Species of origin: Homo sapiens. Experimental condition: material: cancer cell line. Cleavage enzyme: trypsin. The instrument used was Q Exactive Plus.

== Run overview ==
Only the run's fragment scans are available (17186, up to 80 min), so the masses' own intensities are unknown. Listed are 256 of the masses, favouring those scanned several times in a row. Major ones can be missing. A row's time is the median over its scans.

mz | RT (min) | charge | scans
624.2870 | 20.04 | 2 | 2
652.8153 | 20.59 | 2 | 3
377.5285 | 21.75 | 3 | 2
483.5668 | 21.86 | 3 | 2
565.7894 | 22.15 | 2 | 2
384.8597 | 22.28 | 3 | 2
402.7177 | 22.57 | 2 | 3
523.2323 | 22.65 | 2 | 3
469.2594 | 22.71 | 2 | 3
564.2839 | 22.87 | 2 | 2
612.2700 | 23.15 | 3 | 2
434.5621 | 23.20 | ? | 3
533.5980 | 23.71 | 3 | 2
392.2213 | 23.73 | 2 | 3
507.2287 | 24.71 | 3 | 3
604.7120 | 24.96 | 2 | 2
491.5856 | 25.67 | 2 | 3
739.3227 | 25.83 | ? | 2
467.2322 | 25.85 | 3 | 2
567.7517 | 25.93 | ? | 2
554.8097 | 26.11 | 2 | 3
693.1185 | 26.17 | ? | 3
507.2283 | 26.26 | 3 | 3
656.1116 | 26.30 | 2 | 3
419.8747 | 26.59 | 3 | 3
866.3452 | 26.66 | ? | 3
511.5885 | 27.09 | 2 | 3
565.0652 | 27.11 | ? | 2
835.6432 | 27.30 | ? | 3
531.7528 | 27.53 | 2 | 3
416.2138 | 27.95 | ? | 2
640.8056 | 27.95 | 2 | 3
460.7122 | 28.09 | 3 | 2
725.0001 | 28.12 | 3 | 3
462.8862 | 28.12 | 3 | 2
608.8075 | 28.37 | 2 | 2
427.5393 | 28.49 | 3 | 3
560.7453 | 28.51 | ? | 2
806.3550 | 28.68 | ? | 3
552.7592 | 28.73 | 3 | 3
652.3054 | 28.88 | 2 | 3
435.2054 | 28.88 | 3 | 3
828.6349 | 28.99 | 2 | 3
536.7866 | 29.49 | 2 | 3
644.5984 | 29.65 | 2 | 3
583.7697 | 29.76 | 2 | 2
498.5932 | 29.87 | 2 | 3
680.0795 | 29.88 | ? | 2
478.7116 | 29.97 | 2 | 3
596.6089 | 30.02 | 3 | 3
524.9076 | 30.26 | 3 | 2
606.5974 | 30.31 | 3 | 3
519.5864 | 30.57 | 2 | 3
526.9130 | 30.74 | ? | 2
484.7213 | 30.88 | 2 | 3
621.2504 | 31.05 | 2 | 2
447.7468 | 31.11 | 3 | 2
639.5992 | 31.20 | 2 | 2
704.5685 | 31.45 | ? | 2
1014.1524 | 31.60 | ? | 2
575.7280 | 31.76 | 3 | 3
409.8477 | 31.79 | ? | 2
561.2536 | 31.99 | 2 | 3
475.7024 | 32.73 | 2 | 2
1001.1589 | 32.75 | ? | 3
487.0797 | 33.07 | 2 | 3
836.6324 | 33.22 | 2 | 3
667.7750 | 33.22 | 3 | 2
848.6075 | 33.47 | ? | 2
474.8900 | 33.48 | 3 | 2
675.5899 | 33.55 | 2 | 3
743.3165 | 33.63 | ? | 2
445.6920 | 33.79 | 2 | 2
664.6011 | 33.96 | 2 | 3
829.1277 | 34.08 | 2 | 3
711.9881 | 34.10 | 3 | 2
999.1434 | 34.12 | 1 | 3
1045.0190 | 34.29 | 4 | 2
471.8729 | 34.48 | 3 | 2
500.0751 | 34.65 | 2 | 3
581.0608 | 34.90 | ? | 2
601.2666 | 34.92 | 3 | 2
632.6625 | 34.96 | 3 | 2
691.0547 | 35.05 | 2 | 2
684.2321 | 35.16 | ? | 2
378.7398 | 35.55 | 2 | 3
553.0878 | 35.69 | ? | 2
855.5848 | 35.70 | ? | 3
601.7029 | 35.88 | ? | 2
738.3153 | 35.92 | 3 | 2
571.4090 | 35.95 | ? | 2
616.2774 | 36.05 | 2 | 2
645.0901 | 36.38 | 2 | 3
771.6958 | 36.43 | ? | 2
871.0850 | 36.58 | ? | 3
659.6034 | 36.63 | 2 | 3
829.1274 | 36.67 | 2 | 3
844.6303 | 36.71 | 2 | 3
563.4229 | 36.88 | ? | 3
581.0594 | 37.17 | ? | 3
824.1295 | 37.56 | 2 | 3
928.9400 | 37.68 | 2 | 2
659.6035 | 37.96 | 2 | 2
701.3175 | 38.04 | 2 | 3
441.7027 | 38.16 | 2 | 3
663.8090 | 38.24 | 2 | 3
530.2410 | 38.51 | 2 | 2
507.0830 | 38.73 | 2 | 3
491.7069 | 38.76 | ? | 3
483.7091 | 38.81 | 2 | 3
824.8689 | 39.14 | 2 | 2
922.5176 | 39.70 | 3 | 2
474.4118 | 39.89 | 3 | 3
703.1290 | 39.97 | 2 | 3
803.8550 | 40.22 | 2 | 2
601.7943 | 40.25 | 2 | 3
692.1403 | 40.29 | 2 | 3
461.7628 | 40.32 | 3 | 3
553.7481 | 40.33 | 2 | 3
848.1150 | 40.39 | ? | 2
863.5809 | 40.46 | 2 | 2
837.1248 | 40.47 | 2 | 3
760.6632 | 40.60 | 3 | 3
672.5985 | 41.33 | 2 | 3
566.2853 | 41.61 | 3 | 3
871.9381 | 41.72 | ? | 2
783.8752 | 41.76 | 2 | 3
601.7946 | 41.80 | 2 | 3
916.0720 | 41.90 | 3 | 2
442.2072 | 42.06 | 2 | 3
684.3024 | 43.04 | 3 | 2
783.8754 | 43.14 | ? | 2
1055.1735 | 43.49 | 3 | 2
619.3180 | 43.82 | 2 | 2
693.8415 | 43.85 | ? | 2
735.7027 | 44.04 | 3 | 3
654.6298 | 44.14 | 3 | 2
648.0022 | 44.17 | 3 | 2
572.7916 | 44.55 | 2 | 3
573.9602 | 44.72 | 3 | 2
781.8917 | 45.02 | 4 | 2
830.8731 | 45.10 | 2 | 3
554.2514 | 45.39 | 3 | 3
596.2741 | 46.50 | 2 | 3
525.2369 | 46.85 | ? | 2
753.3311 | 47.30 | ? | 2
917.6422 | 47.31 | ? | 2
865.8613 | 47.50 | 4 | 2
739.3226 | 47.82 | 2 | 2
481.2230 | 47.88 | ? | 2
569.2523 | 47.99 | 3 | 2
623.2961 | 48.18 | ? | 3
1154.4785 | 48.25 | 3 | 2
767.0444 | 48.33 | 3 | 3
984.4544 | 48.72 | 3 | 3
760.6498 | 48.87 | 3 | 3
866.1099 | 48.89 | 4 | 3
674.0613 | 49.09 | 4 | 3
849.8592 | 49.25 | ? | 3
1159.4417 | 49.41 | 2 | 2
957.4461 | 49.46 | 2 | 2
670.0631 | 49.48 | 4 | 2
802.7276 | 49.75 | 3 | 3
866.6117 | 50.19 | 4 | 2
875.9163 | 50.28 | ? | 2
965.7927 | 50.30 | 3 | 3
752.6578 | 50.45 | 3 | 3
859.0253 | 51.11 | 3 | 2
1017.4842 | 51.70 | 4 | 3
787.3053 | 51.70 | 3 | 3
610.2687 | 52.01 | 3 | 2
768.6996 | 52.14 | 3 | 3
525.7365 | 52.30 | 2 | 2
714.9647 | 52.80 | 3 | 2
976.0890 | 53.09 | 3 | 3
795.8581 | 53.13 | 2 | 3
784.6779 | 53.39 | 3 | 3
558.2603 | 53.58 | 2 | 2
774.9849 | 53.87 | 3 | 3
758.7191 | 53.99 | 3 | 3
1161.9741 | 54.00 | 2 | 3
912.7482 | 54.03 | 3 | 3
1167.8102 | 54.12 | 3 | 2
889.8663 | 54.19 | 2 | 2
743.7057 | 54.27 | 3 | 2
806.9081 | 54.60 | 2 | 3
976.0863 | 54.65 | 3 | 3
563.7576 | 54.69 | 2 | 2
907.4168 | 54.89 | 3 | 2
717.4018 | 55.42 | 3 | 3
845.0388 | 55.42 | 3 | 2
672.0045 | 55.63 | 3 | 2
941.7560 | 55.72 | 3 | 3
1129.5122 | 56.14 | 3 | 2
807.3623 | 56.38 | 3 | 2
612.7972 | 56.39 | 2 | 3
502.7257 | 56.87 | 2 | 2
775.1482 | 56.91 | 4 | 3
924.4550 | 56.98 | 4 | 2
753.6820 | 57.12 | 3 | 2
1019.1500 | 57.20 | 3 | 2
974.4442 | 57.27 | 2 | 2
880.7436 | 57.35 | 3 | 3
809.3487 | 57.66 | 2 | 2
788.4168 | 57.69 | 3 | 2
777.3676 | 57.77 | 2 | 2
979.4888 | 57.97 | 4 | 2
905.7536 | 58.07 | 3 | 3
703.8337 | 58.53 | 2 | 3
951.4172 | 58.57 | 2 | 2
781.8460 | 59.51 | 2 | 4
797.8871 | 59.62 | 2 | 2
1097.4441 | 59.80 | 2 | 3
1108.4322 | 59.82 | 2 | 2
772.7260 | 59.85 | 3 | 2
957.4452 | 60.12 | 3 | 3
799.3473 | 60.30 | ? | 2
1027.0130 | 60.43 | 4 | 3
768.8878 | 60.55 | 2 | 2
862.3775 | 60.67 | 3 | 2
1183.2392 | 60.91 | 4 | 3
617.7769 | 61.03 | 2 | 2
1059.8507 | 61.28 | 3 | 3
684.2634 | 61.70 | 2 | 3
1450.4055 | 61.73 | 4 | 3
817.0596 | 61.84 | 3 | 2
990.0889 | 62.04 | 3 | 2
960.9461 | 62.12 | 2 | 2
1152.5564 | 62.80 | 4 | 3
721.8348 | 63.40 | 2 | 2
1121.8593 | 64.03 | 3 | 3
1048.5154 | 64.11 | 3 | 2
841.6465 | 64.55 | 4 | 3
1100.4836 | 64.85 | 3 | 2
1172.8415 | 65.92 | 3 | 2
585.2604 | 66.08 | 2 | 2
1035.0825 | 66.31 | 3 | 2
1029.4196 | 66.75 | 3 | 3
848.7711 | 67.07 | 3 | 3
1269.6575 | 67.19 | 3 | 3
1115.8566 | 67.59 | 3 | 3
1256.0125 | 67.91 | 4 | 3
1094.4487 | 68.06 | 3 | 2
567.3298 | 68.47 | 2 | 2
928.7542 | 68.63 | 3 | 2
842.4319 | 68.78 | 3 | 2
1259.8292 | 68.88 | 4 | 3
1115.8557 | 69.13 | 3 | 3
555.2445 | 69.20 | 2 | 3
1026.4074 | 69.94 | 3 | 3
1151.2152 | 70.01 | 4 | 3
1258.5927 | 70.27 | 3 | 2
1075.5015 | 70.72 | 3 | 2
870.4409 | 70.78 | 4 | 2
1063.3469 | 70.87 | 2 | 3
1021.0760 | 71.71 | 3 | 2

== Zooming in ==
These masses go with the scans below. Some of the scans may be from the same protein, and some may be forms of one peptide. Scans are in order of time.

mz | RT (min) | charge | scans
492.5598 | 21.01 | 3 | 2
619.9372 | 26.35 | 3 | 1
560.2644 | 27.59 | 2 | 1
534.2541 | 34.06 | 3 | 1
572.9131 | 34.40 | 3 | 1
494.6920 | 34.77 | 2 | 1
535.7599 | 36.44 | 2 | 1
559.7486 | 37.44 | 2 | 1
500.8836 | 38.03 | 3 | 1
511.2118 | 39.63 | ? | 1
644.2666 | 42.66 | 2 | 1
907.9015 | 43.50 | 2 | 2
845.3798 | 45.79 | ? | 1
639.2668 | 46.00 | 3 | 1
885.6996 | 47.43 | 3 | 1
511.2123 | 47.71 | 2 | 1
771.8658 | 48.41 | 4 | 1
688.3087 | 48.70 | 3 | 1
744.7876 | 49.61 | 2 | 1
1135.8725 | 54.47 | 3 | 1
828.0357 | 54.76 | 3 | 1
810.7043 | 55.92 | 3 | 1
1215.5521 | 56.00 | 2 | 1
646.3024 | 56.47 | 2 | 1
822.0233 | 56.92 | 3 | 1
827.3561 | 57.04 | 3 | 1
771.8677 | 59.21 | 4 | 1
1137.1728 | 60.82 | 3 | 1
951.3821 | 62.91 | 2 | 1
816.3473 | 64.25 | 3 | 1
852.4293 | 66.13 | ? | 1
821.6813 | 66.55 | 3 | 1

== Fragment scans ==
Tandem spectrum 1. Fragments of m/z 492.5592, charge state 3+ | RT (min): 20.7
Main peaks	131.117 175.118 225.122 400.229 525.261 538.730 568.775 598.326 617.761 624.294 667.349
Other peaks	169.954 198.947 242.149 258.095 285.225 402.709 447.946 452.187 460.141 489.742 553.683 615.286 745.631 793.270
Top hit: LQSASSHS[Phospho]PTPQR
Probability correct: 0.95
Fragment matches:
- y1, 175.118
- b2-NH3, 225.122
- b2, 242.149
- y3, 400.229
- y7-H3PO4^2, 402.709
- y10-H3PO4^2, 525.261
- y11-H3PO4^2, 568.775
- y5, 598.326
- y11^2, 617.761
- y6-H3PO4, 667.349

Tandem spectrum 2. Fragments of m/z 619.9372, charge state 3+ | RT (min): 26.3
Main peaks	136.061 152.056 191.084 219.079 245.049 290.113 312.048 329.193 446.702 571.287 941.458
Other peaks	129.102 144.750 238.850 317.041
Top hit: M[Oxidation]AAAGGTVSGPSS[Phospho]AC[Carbamidomethyl]KPGR
Probability correct: 0.25
Competing matches: M[Oxidation]AAAGGTVSGPS[Phospho]SAC[Carbamidomethyl]KPGR (prob. 0.20); M[Oxidation]AAAGGTVS[Phospho]GPSSAC[Carbamidomethyl]KPGR (prob. 0.05); M[Oxidation]AAAGGT[Phospho]VSGPSSAC[Carbamidomethyl]KPGR (prob. 0.05)
The site of the modification is ambiguous.
Fragment matches, taking the likeliest candidate:
- a2, 191.084
- b2, 219.079
- b3, 290.113
- y3, 329.193
- y9-H3PO4, 941.458

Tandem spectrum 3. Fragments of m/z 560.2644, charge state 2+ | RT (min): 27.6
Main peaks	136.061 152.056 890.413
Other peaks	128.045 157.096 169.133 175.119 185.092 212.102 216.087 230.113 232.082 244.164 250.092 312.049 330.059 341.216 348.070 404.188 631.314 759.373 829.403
Top hit: QTMQNLNDR
Probability correct: 0.99
Fragment matches:
- y1, 175.119
- b2-H2O, 212.102
- b2, 230.113
- y3, 404.188
- y5, 631.314
- y6, 759.373
- y7, 890.413

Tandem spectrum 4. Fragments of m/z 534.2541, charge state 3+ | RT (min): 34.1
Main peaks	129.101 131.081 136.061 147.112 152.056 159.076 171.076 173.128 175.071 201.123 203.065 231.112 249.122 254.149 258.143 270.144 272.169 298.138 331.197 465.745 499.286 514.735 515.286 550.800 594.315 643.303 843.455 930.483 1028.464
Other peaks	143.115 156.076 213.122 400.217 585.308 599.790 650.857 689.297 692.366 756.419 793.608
Top hit: DSISAVSSEKVS[Phospho]PSK
Probability correct: 0.98
Fragment matches:
- y1-H2O, 129.101
- int(SA-CO), 131.081
- y1, 147.112
- int(SA), 159.076
- int(SI-CO), 173.128
- a2, 175.071
- int(SI), 201.123
- b2, 203.065
- int(EK), 258.143
- b3-H2O, 298.138
- y3, 331.197
- y4-H3PO4, 400.217
- y9-H3PO4^2, 465.745
- y5-H3PO4, 499.286
- y9^2, 514.735
- y10-H3PO4^2, 515.286
- y11-H3PO4^2, 550.800
- y12-H3PO4^2, 594.315
- y11^2, 599.790
- y12^2, 643.303
- y13-H3PO4^2, 650.857
- y7-H3PO4, 756.419
- y8-H3PO4, 843.455
- y9-H3PO4, 930.483
- y9, 1028.464

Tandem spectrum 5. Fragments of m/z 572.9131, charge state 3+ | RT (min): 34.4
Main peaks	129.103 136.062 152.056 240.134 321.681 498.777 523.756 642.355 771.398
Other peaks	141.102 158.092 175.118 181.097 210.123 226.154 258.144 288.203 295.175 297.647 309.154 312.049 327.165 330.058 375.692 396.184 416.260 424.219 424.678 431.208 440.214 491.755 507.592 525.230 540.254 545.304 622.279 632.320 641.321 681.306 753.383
Top hit: [Acetyl]-SKS[Phospho]ES[Phospho]PKEPEQLR
Probability correct: 0.90
Competing matches: [Acetyl]-S[Phospho]KSES[Phospho]PKEPEQLR (prob. 0.10)
The site of the modification is ambiguous.
Fragment matches, taking the likeliest candidate:
- y1-NH3, 158.092
- y1, 175.118
- int(PK), 226.154
- b2-H2O, 240.134
- b2, 258.144
- y2, 288.203
- y5^2, 321.681
- b3-H3PO4, 327.165
- y3, 416.260
- b7-H3PO4^2, 424.678
- y8^2, 498.777
- prec-H3PO4^3, 540.254
- y4, 545.304
- y5, 642.355
- y11-H3PO4^2, 681.306
- y6-H2O, 753.383
- y6, 771.398

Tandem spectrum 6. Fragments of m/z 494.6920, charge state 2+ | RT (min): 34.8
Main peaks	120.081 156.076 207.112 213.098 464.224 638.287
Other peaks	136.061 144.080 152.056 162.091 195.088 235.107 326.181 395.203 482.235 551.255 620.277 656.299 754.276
Top hit: SFSSSS[Phospho]IGH
Probability correct: 0.80
Competing matches: SFSSS[Phospho]SIGH (prob. 0.15)
The site of the modification is ambiguous.
Fragment matches, taking the likeliest candidate:
- imm(F), 120.081
- y1, 156.076
- y2-H2O, 195.088
- a2, 207.112
- y2, 213.098
- b2, 235.107
- y3, 326.181
- y4-H3PO4, 395.203
- y5-H3PO4, 482.235
- y7-H3PO4, 656.299
- y7, 754.276

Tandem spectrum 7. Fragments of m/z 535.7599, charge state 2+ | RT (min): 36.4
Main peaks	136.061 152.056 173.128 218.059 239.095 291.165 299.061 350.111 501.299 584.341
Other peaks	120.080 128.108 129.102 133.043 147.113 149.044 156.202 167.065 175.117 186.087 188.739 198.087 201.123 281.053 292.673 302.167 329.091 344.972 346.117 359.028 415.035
Top hit: SITST[Phospho]PLSGK
Probability correct: 0.85
Competing matches: SITS[Phospho]TPLSGK (prob. 0.10)
The site of the modification is ambiguous.
Fragment matches, taking the likeliest candidate:
- y1-H2O, 129.102
- y1, 147.113
- a2, 173.128
- b2, 201.123
- y3, 291.165
- y6-H3PO4^2, 292.673
- b3, 302.167
- y5, 501.299
- y6-H3PO4, 584.341

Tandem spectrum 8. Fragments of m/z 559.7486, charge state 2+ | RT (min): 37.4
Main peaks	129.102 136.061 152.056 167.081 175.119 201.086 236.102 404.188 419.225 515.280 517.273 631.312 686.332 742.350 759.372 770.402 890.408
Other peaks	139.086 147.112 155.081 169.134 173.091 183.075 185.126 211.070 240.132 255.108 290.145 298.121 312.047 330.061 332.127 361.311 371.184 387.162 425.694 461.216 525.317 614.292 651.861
Against scan 3, this peptide measures about 1.03 Da lighter. The peaks in common include that scan's y1, y3, y5 and y6.
Top hit: [Gln->pyro-Glu]-QTM[Oxidation]QNLNDR
Probability correct: 0.99
Fragment matches:
- y1, 175.119
- y2, 290.145
- a3, 332.127
- y6-H2O^2, 371.184
- y3-NH3, 387.162
- y3, 404.188
- y4, 517.273
- y5-NH3, 614.292
- y5, 631.312
- y6-NH3, 742.350
- y6, 759.372

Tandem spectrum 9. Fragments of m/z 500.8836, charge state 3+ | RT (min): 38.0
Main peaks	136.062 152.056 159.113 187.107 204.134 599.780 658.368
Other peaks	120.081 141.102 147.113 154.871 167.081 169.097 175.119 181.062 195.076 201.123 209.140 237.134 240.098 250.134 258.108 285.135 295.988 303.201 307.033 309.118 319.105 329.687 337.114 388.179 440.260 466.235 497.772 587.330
Top hit: SVES[Phospho]SSGEAFHVGK
Probability correct: 0.40
Competing matches: SVESS[Phospho]SGEAFHVGK (prob. 0.35); S[Phospho]VESSSGEAFHVGK (prob. 0.15)
The site of the modification is ambiguous.
Fragment matches, taking the likeliest candidate:
- imm(F), 120.081
- y1, 147.113
- a2, 159.113
- b2-H2O, 169.097
- b2, 187.107
- y2, 204.134
- int(HV-CO), 209.140
- int(HV), 237.134
- int(GEA-H2O), 240.098
- int(GEA), 258.108
- int(FH), 285.135
- y3, 303.201
- y6^2, 329.687
- y4, 440.260
- y9^2, 466.235
- y5, 587.330
- y6, 658.368

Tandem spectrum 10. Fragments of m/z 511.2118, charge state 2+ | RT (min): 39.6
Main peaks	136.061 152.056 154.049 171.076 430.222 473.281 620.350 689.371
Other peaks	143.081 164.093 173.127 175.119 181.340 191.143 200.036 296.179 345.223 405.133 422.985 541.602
Top hit: SM[Oxidation]S[Phospho]FQGIR
Probability correct: 0.90
Competing matches: S[Phospho]M[Oxidation]SFQGIR (prob. 0.05)
The site of the modification is ambiguous.
Fragment matches, taking the likeliest candidate:
- b2-CH4SO, 171.076
- y1, 175.119
- y3, 345.223
- y4, 473.281
- y5, 620.350
- y6-H3PO4, 689.371

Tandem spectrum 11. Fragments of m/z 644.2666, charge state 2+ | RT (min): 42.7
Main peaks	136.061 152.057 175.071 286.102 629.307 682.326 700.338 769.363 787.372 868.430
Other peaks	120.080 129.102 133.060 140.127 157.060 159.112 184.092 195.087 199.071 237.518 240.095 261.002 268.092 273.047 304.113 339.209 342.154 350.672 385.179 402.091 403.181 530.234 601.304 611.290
Top hit: HTFSGVASVESS[Phospho]
Probability correct: 0.80
Competing matches: HTFSGVASVES[Phospho]S (prob. 0.20)
The site of the modification is ambiguous.
Fragment matches, taking the likeliest candidate:
- imm(F), 120.080
- y2-H3PO4, 175.071
- y2, 273.047
- y3-H3PO4, 304.113
- b7^2, 350.672
- b8-H2O^2, 385.179
- y3, 402.091
- y4-H3PO4, 403.181
- b5, 530.234
- a6, 601.304
- b6-H2O, 611.290
- b6, 629.307
- b7-H2O, 682.326
- b7, 700.338
- b8-H2O, 769.363
- b8, 787.372
- b9-H2O, 868.430

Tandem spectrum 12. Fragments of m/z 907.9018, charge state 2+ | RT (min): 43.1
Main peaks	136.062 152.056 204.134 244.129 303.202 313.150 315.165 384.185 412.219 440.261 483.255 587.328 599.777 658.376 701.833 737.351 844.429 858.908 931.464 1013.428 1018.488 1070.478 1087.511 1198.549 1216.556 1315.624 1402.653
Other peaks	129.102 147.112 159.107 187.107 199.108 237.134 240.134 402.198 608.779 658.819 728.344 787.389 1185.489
Top hit: SGVASVES[Phospho]SSGEAFHVGK
Probability correct: 0.95
Fragment matches:
- y1-H2O, 129.102
- y1, 147.112
- y2-NH3, 187.107
- y2, 204.134
- int(HV), 237.134
- b3, 244.129
- y3, 303.202
- b4, 315.165
- b5-H2O, 384.185
- b5, 402.198
- y4, 440.261
- b6-H2O, 483.255
- y5, 587.328
- y12-H3PO4^2, 608.779
- y14-H3PO4^2, 701.833
- y15-H3PO4^2, 737.351
- y8, 844.429
- prec-H3PO4^2, 858.908
- y9, 931.464
- y10, 1018.488
- y11-H3PO4, 1087.511
- y11, 1185.489
- y12-H3PO4, 1216.556
- y13-H3PO4, 1315.624
- y14-H3PO4, 1402.653

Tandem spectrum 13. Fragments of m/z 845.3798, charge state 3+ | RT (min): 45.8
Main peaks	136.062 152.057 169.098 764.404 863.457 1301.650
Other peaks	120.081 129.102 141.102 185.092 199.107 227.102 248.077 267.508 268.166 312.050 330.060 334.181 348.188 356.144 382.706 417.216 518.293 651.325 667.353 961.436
Top hit: APVPSTC[Carbamidomethyl]SSTFPEELS[Phospho]PPSHQAK
Probability correct: 0.90
Fragment matches:
- imm(F), 120.081
- y1-H2O, 129.102
- a2, 141.102
- b2, 169.098
- b3, 268.166
- y6^2, 334.181
- int(PEE), 356.144
- y7^2, 382.706
- y8-H3PO4^2, 417.216
- y12-H3PO4^2, 651.325
- y6, 667.353
- y7, 764.404
- y12-H3PO4, 1301.650

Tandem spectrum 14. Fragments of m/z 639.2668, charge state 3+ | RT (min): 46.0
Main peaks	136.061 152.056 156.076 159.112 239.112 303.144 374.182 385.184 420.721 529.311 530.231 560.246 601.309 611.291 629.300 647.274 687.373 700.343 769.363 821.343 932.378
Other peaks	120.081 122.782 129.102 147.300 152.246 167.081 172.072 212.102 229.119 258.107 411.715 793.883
Top hit: HTFSGVAS[Phospho]VESSSGEAFH
Probability correct: 0.98
Fragment matches:
- imm(F), 120.081
- y1, 156.076
- int(VE), 229.119
- b2, 239.112
- int(GEA), 258.107
- y2, 303.144
- y3, 374.182
- b8-H3PO4^2, 385.184
- b5, 530.231
- y5, 560.246
- a6, 601.309
- b6-H2O, 611.291
- b6, 629.300
- y6, 647.274
- b7, 700.343
- b8-H3PO4, 769.363
- y8, 821.343
- y9-H2O, 932.378

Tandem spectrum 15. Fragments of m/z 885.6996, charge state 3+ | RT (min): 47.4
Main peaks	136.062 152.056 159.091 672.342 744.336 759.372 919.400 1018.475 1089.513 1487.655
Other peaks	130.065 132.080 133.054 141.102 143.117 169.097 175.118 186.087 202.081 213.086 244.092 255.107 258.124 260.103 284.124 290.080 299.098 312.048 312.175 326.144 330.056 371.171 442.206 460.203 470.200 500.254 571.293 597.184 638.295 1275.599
Top hit: SNS[Phospho]DNNLNASAPDWAVC[Carbamidomethyl]STATSHR
Probability correct: 0.65
Competing matches: SNSDNNLNAS[Phospho]APDWAVC[Carbamidomethyl]STATSHR (prob. 0.35)
The site of the modification is ambiguous.
Fragment matches, taking the likeliest candidate:
- int(AP-CO), 141.102
- imm(W), 159.091
- int(AP), 169.097
- y1, 175.118
- int(NA), 186.087
- b2, 202.081
- int(PD), 213.086
- int(WA), 258.124
- int(VC[Carbamidomethyl]), 260.103
- int(APD), 284.124
- y2, 312.175
- int(TSH), 326.144
- y8^2, 460.203
- int(APDW), 470.200
- y4, 500.254
- y5, 571.293
- y11^2, 638.295
- y6, 672.342
- y13^2, 744.336
- y7, 759.372
- y8, 919.400
- y9, 1018.475
- y10, 1089.513
- y11, 1275.599
- y13, 1487.655

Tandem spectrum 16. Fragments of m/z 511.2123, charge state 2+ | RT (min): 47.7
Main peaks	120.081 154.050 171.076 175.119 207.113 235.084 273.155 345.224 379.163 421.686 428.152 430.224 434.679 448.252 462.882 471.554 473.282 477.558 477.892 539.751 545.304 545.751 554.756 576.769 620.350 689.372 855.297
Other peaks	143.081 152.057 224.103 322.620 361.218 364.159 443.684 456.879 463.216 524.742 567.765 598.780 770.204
Same precursor as scan 10, but 8 min later. Recurring here: that scan's y1, y3, y4 and y5.
Top hit: SM[Oxidation]S[Phospho]FQGIR
Probability correct: 0.80
Competing matches: S[Phospho]M[Oxidation]SFQGIR (prob. 0.15)
The site of the modification is ambiguous.
Fragment matches, taking the likeliest candidate:
- imm(F), 120.081
- b2-CH4SO, 171.076
- y1, 175.119
- y3, 345.224
- y4, 473.282
- y5, 620.350
- y6-H3PO4, 689.372

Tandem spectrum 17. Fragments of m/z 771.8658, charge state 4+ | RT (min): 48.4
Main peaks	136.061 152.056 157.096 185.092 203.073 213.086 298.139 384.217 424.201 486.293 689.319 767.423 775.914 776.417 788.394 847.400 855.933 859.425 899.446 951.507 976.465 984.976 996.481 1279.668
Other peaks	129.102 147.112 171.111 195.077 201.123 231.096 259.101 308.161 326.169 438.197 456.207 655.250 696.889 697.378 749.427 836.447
Top hit: no peptide assigned

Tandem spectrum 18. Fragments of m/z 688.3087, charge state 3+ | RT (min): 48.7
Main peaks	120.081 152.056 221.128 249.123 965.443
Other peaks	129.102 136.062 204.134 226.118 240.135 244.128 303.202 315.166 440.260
Top hit: TFSGVASVESSS[Phospho]GEAFHVGK
Probability correct: 0.20
Competing matches: TFSGVASVES[Phospho]SSGEAFHVGK (prob. 0.20); TFSGVAS[Phospho]VESSSGEAFHVGK (prob. 0.15); TFSGVASVESS[Phospho]SGEAFHVGK (prob. 0.15)
The site of the modification is ambiguous.
Fragment matches, taking the likeliest candidate:
- imm(F), 120.081
- y1-H2O, 129.102
- y2, 204.134
- a2, 221.128
- int(SGV-H2O), 226.118
- int(SGV), 244.128
- b2, 249.123
- y3, 303.202
- int(SGVA), 315.166
- y4, 440.260

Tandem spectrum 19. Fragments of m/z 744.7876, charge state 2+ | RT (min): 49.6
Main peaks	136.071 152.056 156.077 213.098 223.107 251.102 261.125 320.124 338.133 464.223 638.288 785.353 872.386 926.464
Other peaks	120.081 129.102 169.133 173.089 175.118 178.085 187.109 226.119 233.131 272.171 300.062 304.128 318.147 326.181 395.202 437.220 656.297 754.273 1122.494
Top hit: SYSYSFSSSS[Phospho]IGH
Probability correct: 0.55
Competing matches: SYSYSFS[Phospho]SSSIGH (prob. 0.15); SYSYSFSSS[Phospho]SIGH (prob. 0.15); SYSYSFSS[Phospho]SSIGH (prob. 0.15)
The site of the modification is ambiguous.
Fragment matches, taking the likeliest candidate:
- imm(F), 120.081
- y1, 156.077
- y2, 213.098
- a2, 223.107
- b2, 251.102
- b3-H2O, 320.124
- y3, 326.181
- b3, 338.133
- y4-H3PO4, 395.202
- y7-H3PO4, 656.297
- y7, 754.273

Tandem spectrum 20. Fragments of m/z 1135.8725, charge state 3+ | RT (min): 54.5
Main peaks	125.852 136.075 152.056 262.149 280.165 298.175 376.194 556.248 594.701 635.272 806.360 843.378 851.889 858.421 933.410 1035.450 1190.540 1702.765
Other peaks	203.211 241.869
Top hit: GIPGFGNTGNISGAPVTYPSAGAQGVNNTASGN[Deamidated]NSR
Probability correct: 0.45
Competing matches: GIPGFGNTGNISGAPVTYPSAGAQGVNNTASGNN[Deamidated]SR (prob. 0.10)
The site of the modification is ambiguous.
Fragment matches, taking the likeliest candidate:
- imm(Y), 136.075
- y2, 262.149
- int(PVT-H2O), 280.165
- int(PVT), 298.175
- y3, 376.194
- y6, 635.272
- y18-NH3^2, 843.378
- y18^2, 851.889
- y19^2, 933.410
- y10, 1035.450
- y18, 1702.765

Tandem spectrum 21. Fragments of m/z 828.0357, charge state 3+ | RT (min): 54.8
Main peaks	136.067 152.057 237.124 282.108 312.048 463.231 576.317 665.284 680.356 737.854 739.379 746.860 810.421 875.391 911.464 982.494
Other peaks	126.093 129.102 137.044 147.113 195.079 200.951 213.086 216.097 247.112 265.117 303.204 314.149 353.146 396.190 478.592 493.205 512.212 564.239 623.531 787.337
Top hit: TYNTNAQVPDS[Phospho]AGTATAYLC[Carbamidomethyl]GVK
Probability correct: 0.90
Competing matches: TYNTNAQVPDSAGT[Phospho]ATAYLC[Carbamidomethyl]GVK (prob. 0.05)
The site of the modification is ambiguous.
Fragment matches, taking the likeliest candidate:
- y1-H2O, 129.102
- y1, 147.113
- int(PD), 213.086
- int(NT), 216.097
- a2, 237.124
- b2, 265.117
- y3, 303.204
- y4, 463.231
- int(YNTN), 493.205
- y5, 576.317
- b6, 665.284
- y6, 739.379
- y15-H3PO4^2, 746.860
- y15-NH3^2, 787.337
- y7, 810.421
- b8-NH3, 875.391
- y8, 911.464
- y9, 982.494

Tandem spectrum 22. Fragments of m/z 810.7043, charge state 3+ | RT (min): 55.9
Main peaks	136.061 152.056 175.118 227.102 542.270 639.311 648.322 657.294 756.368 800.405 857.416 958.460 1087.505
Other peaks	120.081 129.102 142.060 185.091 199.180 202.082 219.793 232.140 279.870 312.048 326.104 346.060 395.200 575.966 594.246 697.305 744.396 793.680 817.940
Top hit: LAGPAS[Phospho]PPAGGSSGGVETTVDFYGR
Probability correct: 0.65
Competing matches: LAGPASPPAGGS[Phospho]SGGVETTVDFYGR (prob. 0.10); LAGPASPPAGGSS[Phospho]GGVETTVDFYGR (prob. 0.10)
The site of the modification is ambiguous.
Fragment matches, taking the likeliest candidate:
- imm(F), 120.081
- y1, 175.118
- int(GGS), 202.082
- y2, 232.140
- y3, 395.200
- y4, 542.270
- y5, 657.294
- b9-H3PO4, 744.396
- y6, 756.368
- y7, 857.416
- y8, 958.460
- y9, 1087.505

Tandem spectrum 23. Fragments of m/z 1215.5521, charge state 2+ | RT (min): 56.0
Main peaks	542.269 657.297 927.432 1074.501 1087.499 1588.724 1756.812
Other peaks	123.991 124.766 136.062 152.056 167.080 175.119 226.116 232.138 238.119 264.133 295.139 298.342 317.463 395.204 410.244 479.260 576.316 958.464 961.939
Top hit: LAGPAS[Phospho]PPAGGSSGGVETTVDFYGR
Probability correct: 0.99
Fragment matches:
- y1, 175.119
- int(AGP), 226.116
- y2, 232.138
- y3, 395.204
- b5, 410.244
- b6-H3PO4, 479.260
- y4, 542.269
- b7-H3PO4, 576.316
- y5, 657.297
- y19^2, 927.432
- y8, 958.464
- y20-H3PO4^2, 961.939
- y23-H3PO4^2, 1074.501
- y9, 1087.499
- y16, 1588.724
- y18, 1756.812

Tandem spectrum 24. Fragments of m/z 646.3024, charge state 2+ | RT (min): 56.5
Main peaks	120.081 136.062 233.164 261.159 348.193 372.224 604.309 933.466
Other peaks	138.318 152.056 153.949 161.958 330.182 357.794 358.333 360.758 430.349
Top hit: FLSLEYS[Phospho]PAGK
Probability correct: 0.90
Fragment matches:
- imm(F), 120.081
- a2, 233.164
- b2, 261.159
- b3-H2O, 330.182
- b3, 348.193
- y4, 372.224
- y6-H3PO4, 604.309
- y9-H3PO4, 933.466

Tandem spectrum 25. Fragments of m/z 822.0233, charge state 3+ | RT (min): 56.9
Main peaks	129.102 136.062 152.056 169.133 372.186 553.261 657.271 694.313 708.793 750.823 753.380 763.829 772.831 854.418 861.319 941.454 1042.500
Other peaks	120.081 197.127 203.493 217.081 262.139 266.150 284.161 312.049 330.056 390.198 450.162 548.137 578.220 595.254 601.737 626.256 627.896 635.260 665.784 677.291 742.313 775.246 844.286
Top hit: QGS[Phospho]PDQVSPVSEMTSTSLYQDK
Probability correct: 0.80
Competing matches: QGSPDQVS[Phospho]PVSEMTSTSLYQDK (prob. 0.10)
The site of the modification is ambiguous.
Fragment matches, taking the likeliest candidate:
- y1-H2O, 129.102
- y2, 262.139
- int(VSP-H2O), 266.150
- int(VSP), 284.161
- y3-H2O, 372.186
- y3, 390.198
- b5-NH3, 548.137
- y4, 553.261
- b7-H3PO4, 694.313
- y6, 753.380
- y7, 854.418
- b8-H2O, 861.319
- y8, 941.454
- y9, 1042.500

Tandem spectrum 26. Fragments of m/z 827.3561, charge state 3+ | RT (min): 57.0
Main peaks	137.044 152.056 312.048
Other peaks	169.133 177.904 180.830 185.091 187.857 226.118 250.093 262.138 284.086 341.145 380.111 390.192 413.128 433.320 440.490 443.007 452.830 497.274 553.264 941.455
Top hit: QGSPDQVS[Phospho]PVSEM[Oxidation]TSTSLYQDK
Probability correct: 0.35
Competing matches: QGS[Phospho]PDQVSPVSEM[Oxidation]TSTSLYQDK (prob. 0.15); QGSPDQVSPVS[Phospho]EM[Oxidation]TSTSLYQDK (prob. 0.05)
The site of the modification is ambiguous.
Fragment matches, taking the likeliest candidate:
- y2, 262.138
- y3, 390.192
- y4, 553.264
- y8, 941.455

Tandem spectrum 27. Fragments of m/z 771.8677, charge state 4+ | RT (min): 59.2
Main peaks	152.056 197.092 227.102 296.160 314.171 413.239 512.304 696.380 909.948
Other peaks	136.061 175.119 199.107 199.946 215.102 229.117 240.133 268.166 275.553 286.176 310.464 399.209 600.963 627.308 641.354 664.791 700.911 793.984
Top hit: [Acetyl]-ATVVVEATEPEPSGSIANPAASTS[Phospho]PSLSHR
Probability correct: 0.45
Competing matches: [Acetyl]-ATVVVEATEPEPSGSIANPAAS[Phospho]TSPSLSHR (prob. 0.15); [Acetyl]-ATVVVEATEPEPSGS[Phospho]IANPAASTSPSLSHR (prob. 0.10); [Acetyl]-ATVVVEATEPEPS[Phospho]GSIANPAASTSPSLSHR (prob. 0.10)
The site of the modification is ambiguous.
Fragment matches, taking the likeliest candidate:
- y1, 175.119
- b2-H2O, 197.092
- int(EP-CO), 199.107
- b2, 215.102
- int(EP), 227.102
- int(VE), 229.117
- int(PAA), 240.133
- a3, 286.176
- b3-H2O, 296.160
- b3, 314.171
- y3, 399.209
- b4, 413.239
- b5, 512.304
- b6, 641.354
- y6, 696.380
- y19-H3PO4^2, 909.948

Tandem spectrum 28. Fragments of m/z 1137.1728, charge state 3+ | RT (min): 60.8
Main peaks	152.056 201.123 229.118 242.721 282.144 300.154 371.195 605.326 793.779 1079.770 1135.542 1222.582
Top hit: EVAATEEDVTRLPS[Phospho]PTS[Phospho]PFSSLSQDQAATSK
Probability correct: 0.35
Fragment matches:
- a2, 201.123
- b2, 229.118
- b3-H2O, 282.144
- b3, 300.154
- b4, 371.195
- y6, 605.326
- y11, 1135.542
- y12, 1222.582

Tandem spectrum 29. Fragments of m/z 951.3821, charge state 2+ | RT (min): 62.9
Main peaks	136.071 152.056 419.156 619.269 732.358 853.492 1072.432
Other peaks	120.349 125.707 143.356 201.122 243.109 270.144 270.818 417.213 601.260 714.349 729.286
Top hit: NEVY[Phospho]LMKNT[Phospho]MENQK
Probability correct: 0.60
Fragment matches:
- b8, 1072.432

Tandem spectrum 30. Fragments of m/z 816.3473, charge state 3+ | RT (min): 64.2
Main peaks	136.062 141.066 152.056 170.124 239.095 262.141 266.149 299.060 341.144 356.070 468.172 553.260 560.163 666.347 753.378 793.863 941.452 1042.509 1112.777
Top hit: [Gln->pyro-Glu]-QGSPDQVS[Phospho]PVSEMTSTSLYQDK
Probability correct: 0.70
Competing matches: [Gln->pyro-Glu]-QGSPDQVSPVS[Phospho]EMTSTSLYQDK (prob. 0.15)
The site of the modification is ambiguous.
Fragment matches, taking the likeliest candidate:
- a2, 141.066
- y2, 262.141
- int(PDQ), 341.144
- b5, 468.172
- y4, 553.260
- y5, 666.347
- y6, 753.378
- y8, 941.452
- y9, 1042.509

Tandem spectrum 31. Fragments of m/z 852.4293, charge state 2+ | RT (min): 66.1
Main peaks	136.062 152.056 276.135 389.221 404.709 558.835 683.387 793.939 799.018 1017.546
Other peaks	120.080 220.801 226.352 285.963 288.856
Top hit: QFLISPPAS[Phospho]PPVGWK
Probability correct: 0.75
Competing matches: QFLIS[Phospho]PPASPPVGWK (prob. 0.10)
The site of the modification is ambiguous.
Fragment matches, taking the likeliest candidate:
- imm(F), 120.080
- b2, 276.135
- b3, 389.221
- y6, 683.387
- y10-H3PO4, 1017.546

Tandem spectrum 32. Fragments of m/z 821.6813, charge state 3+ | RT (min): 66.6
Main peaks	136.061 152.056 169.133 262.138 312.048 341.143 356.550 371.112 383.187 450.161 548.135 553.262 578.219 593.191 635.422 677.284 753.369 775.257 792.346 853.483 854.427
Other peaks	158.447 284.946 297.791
Top hit: [Gln->pyro-Glu]-QGS[Phospho]PDQVSPVSEM[Oxidation]TSTSLYQDK
Probability correct: 0.90
Fragment matches:
- y2, 262.138
- int(PDQ), 341.143
- b5-H3PO4, 450.161
- b5, 548.135
- y4, 553.262
- b6-H3PO4, 578.219
- b7-H3PO4, 677.284
- y6, 753.369
- b7, 775.257
- y7, 854.427

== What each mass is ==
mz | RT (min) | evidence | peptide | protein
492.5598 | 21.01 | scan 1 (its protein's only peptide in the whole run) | LQSASSHS[Phospho]PTPQR | DNM2 (rests on one peptide)
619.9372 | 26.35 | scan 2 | M[Oxidation]AAAGGTVSGPSS[Phospho]AC[Carbamidomethyl]KPGR (only a guess) | HECTD1, if the peptide is right
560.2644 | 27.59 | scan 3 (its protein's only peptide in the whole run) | QTMQNLNDR | KRT24 (or a close relative), a contaminant (rests on one peptide)
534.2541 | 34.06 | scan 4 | DSISAVSSEKVS[Phospho]PSK | MAP1B
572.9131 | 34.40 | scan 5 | [Acetyl]-SKS[Phospho]ES[Phospho]PKEPEQLR (site uncertain) | HNRNPA1 (or a close relative)
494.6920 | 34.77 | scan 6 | SFSSSS[Phospho]IGH (site uncertain) | DSP
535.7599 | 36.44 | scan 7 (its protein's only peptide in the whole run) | SITST[Phospho]PLSGK (site uncertain) | RAI14 (rests on one peptide)
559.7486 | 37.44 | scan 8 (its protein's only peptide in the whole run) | [Gln->pyro-Glu]-QTM[Oxidation]QNLNDR | KRT24 (or a close relative), a contaminant (rests on one peptide)
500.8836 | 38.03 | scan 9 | SVES[Phospho]SSGEAFHVGK (site uncertain) | AHSG of Bos taurus, a contaminant
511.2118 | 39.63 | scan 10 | SM[Oxidation]S[Phospho]FQGIR (site uncertain) | DSP
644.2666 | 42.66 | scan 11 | HTFSGVASVESS[Phospho] (site uncertain) | AHSG of Bos taurus, a contaminant
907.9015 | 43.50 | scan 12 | SGVASVES[Phospho]SSGEAFHVGK | AHSG of Bos taurus, a contaminant
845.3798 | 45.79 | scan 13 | APVPSTC[Carbamidomethyl]SSTFPEELS[Phospho]PPSHQAK | NUMA1
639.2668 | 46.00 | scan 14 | HTFSGVAS[Phospho]VESSSGEAFH | AHSG of Bos taurus, a contaminant
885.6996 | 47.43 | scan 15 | SNS[Phospho]DNNLNASAPDWAVC[Carbamidomethyl]STATSHR (site uncertain) | SHANK2
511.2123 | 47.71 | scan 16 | SM[Oxidation]S[Phospho]FQGIR (site uncertain) | DSP
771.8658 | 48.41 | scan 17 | unknown | -
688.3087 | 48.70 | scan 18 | TFSGVASVESSS[Phospho]GEAFHVGK (only a guess) | AHSG of Bos taurus, a contaminant, if the peptide is right
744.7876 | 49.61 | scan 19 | SYSYSFSSSS[Phospho]IGH (site uncertain) | DSP
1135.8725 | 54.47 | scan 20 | GIPGFGNTGNISGAPVTYPSAGAQGVNNTASGN[Deamidated]NSR (only a guess) | DDX42, if the peptide is right
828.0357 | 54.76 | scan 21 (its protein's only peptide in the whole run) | TYNTNAQVPDS[Phospho]AGTATAYLC[Carbamidomethyl]GVK (site uncertain) | ALPL (rests on one peptide)
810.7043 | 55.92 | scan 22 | LAGPAS[Phospho]PPAGGSSGGVETTVDFYGR (site uncertain) | FOXE1
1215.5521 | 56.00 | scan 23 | LAGPAS[Phospho]PPAGGSSGGVETTVDFYGR | FOXE1
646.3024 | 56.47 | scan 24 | FLSLEYS[Phospho]PAGK | ARHGAP39
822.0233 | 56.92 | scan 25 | QGS[Phospho]PDQVSPVSEMTSTSLYQDK (site uncertain) | MAP1B
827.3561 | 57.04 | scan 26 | QGSPDQVS[Phospho]PVSEM[Oxidation]TSTSLYQDK (only a guess) | MAP1B, if the peptide is right
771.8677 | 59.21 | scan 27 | [Acetyl]-ATVVVEATEPEPSGSIANPAASTS[Phospho]PSLSHR (site uncertain) | MAP1B
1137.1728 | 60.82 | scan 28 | EVAATEEDVTRLPS[Phospho]PTS[Phospho]PFSSLSQDQAATSK (only a guess) | LMO7, if the peptide is right
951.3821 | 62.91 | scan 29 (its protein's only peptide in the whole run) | NEVY[Phospho]LMKNT[Phospho]MENQK (uncertain) | CCDC141, if the peptide is right (rests on one peptide)
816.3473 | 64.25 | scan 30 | [Gln->pyro-Glu]-QGSPDQVS[Phospho]PVSEMTSTSLYQDK (site uncertain) | MAP1B
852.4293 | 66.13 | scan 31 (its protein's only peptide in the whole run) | QFLISPPAS[Phospho]PPVGWK (site uncertain) | RCAN1 (or a close relative) (rests on one peptide)
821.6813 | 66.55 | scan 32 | [Gln->pyro-Glu]-QGS[Phospho]PDQVSPVSEM[Oxidation]TSTSLYQDK | MAP1B

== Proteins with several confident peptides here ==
- Scans 4, 25, 27, 30 and 32: 3 peptides of Microtubule-associated protein 1B (MAP1B, P46821). These scans cover residues 2-31, 1241-1255 and 1436-1457 of its 2468 residues. Scan 26 may belong here too.
- Scans 6, 10, 16 and 19: 3 peptides of Desmoplakin (DSP, P15924). These scans cover residues 2207-2214 and 2859-2871 of its 2871 residues.
- Scans 9, 11, 12 and 14: 4 peptides of Alpha-2-HS-glycoprotein (AHSG, P12763, Bos taurus), a common contaminant. These scans cover residues 313-333 of its 359 residues. Scan 18 may belong here too.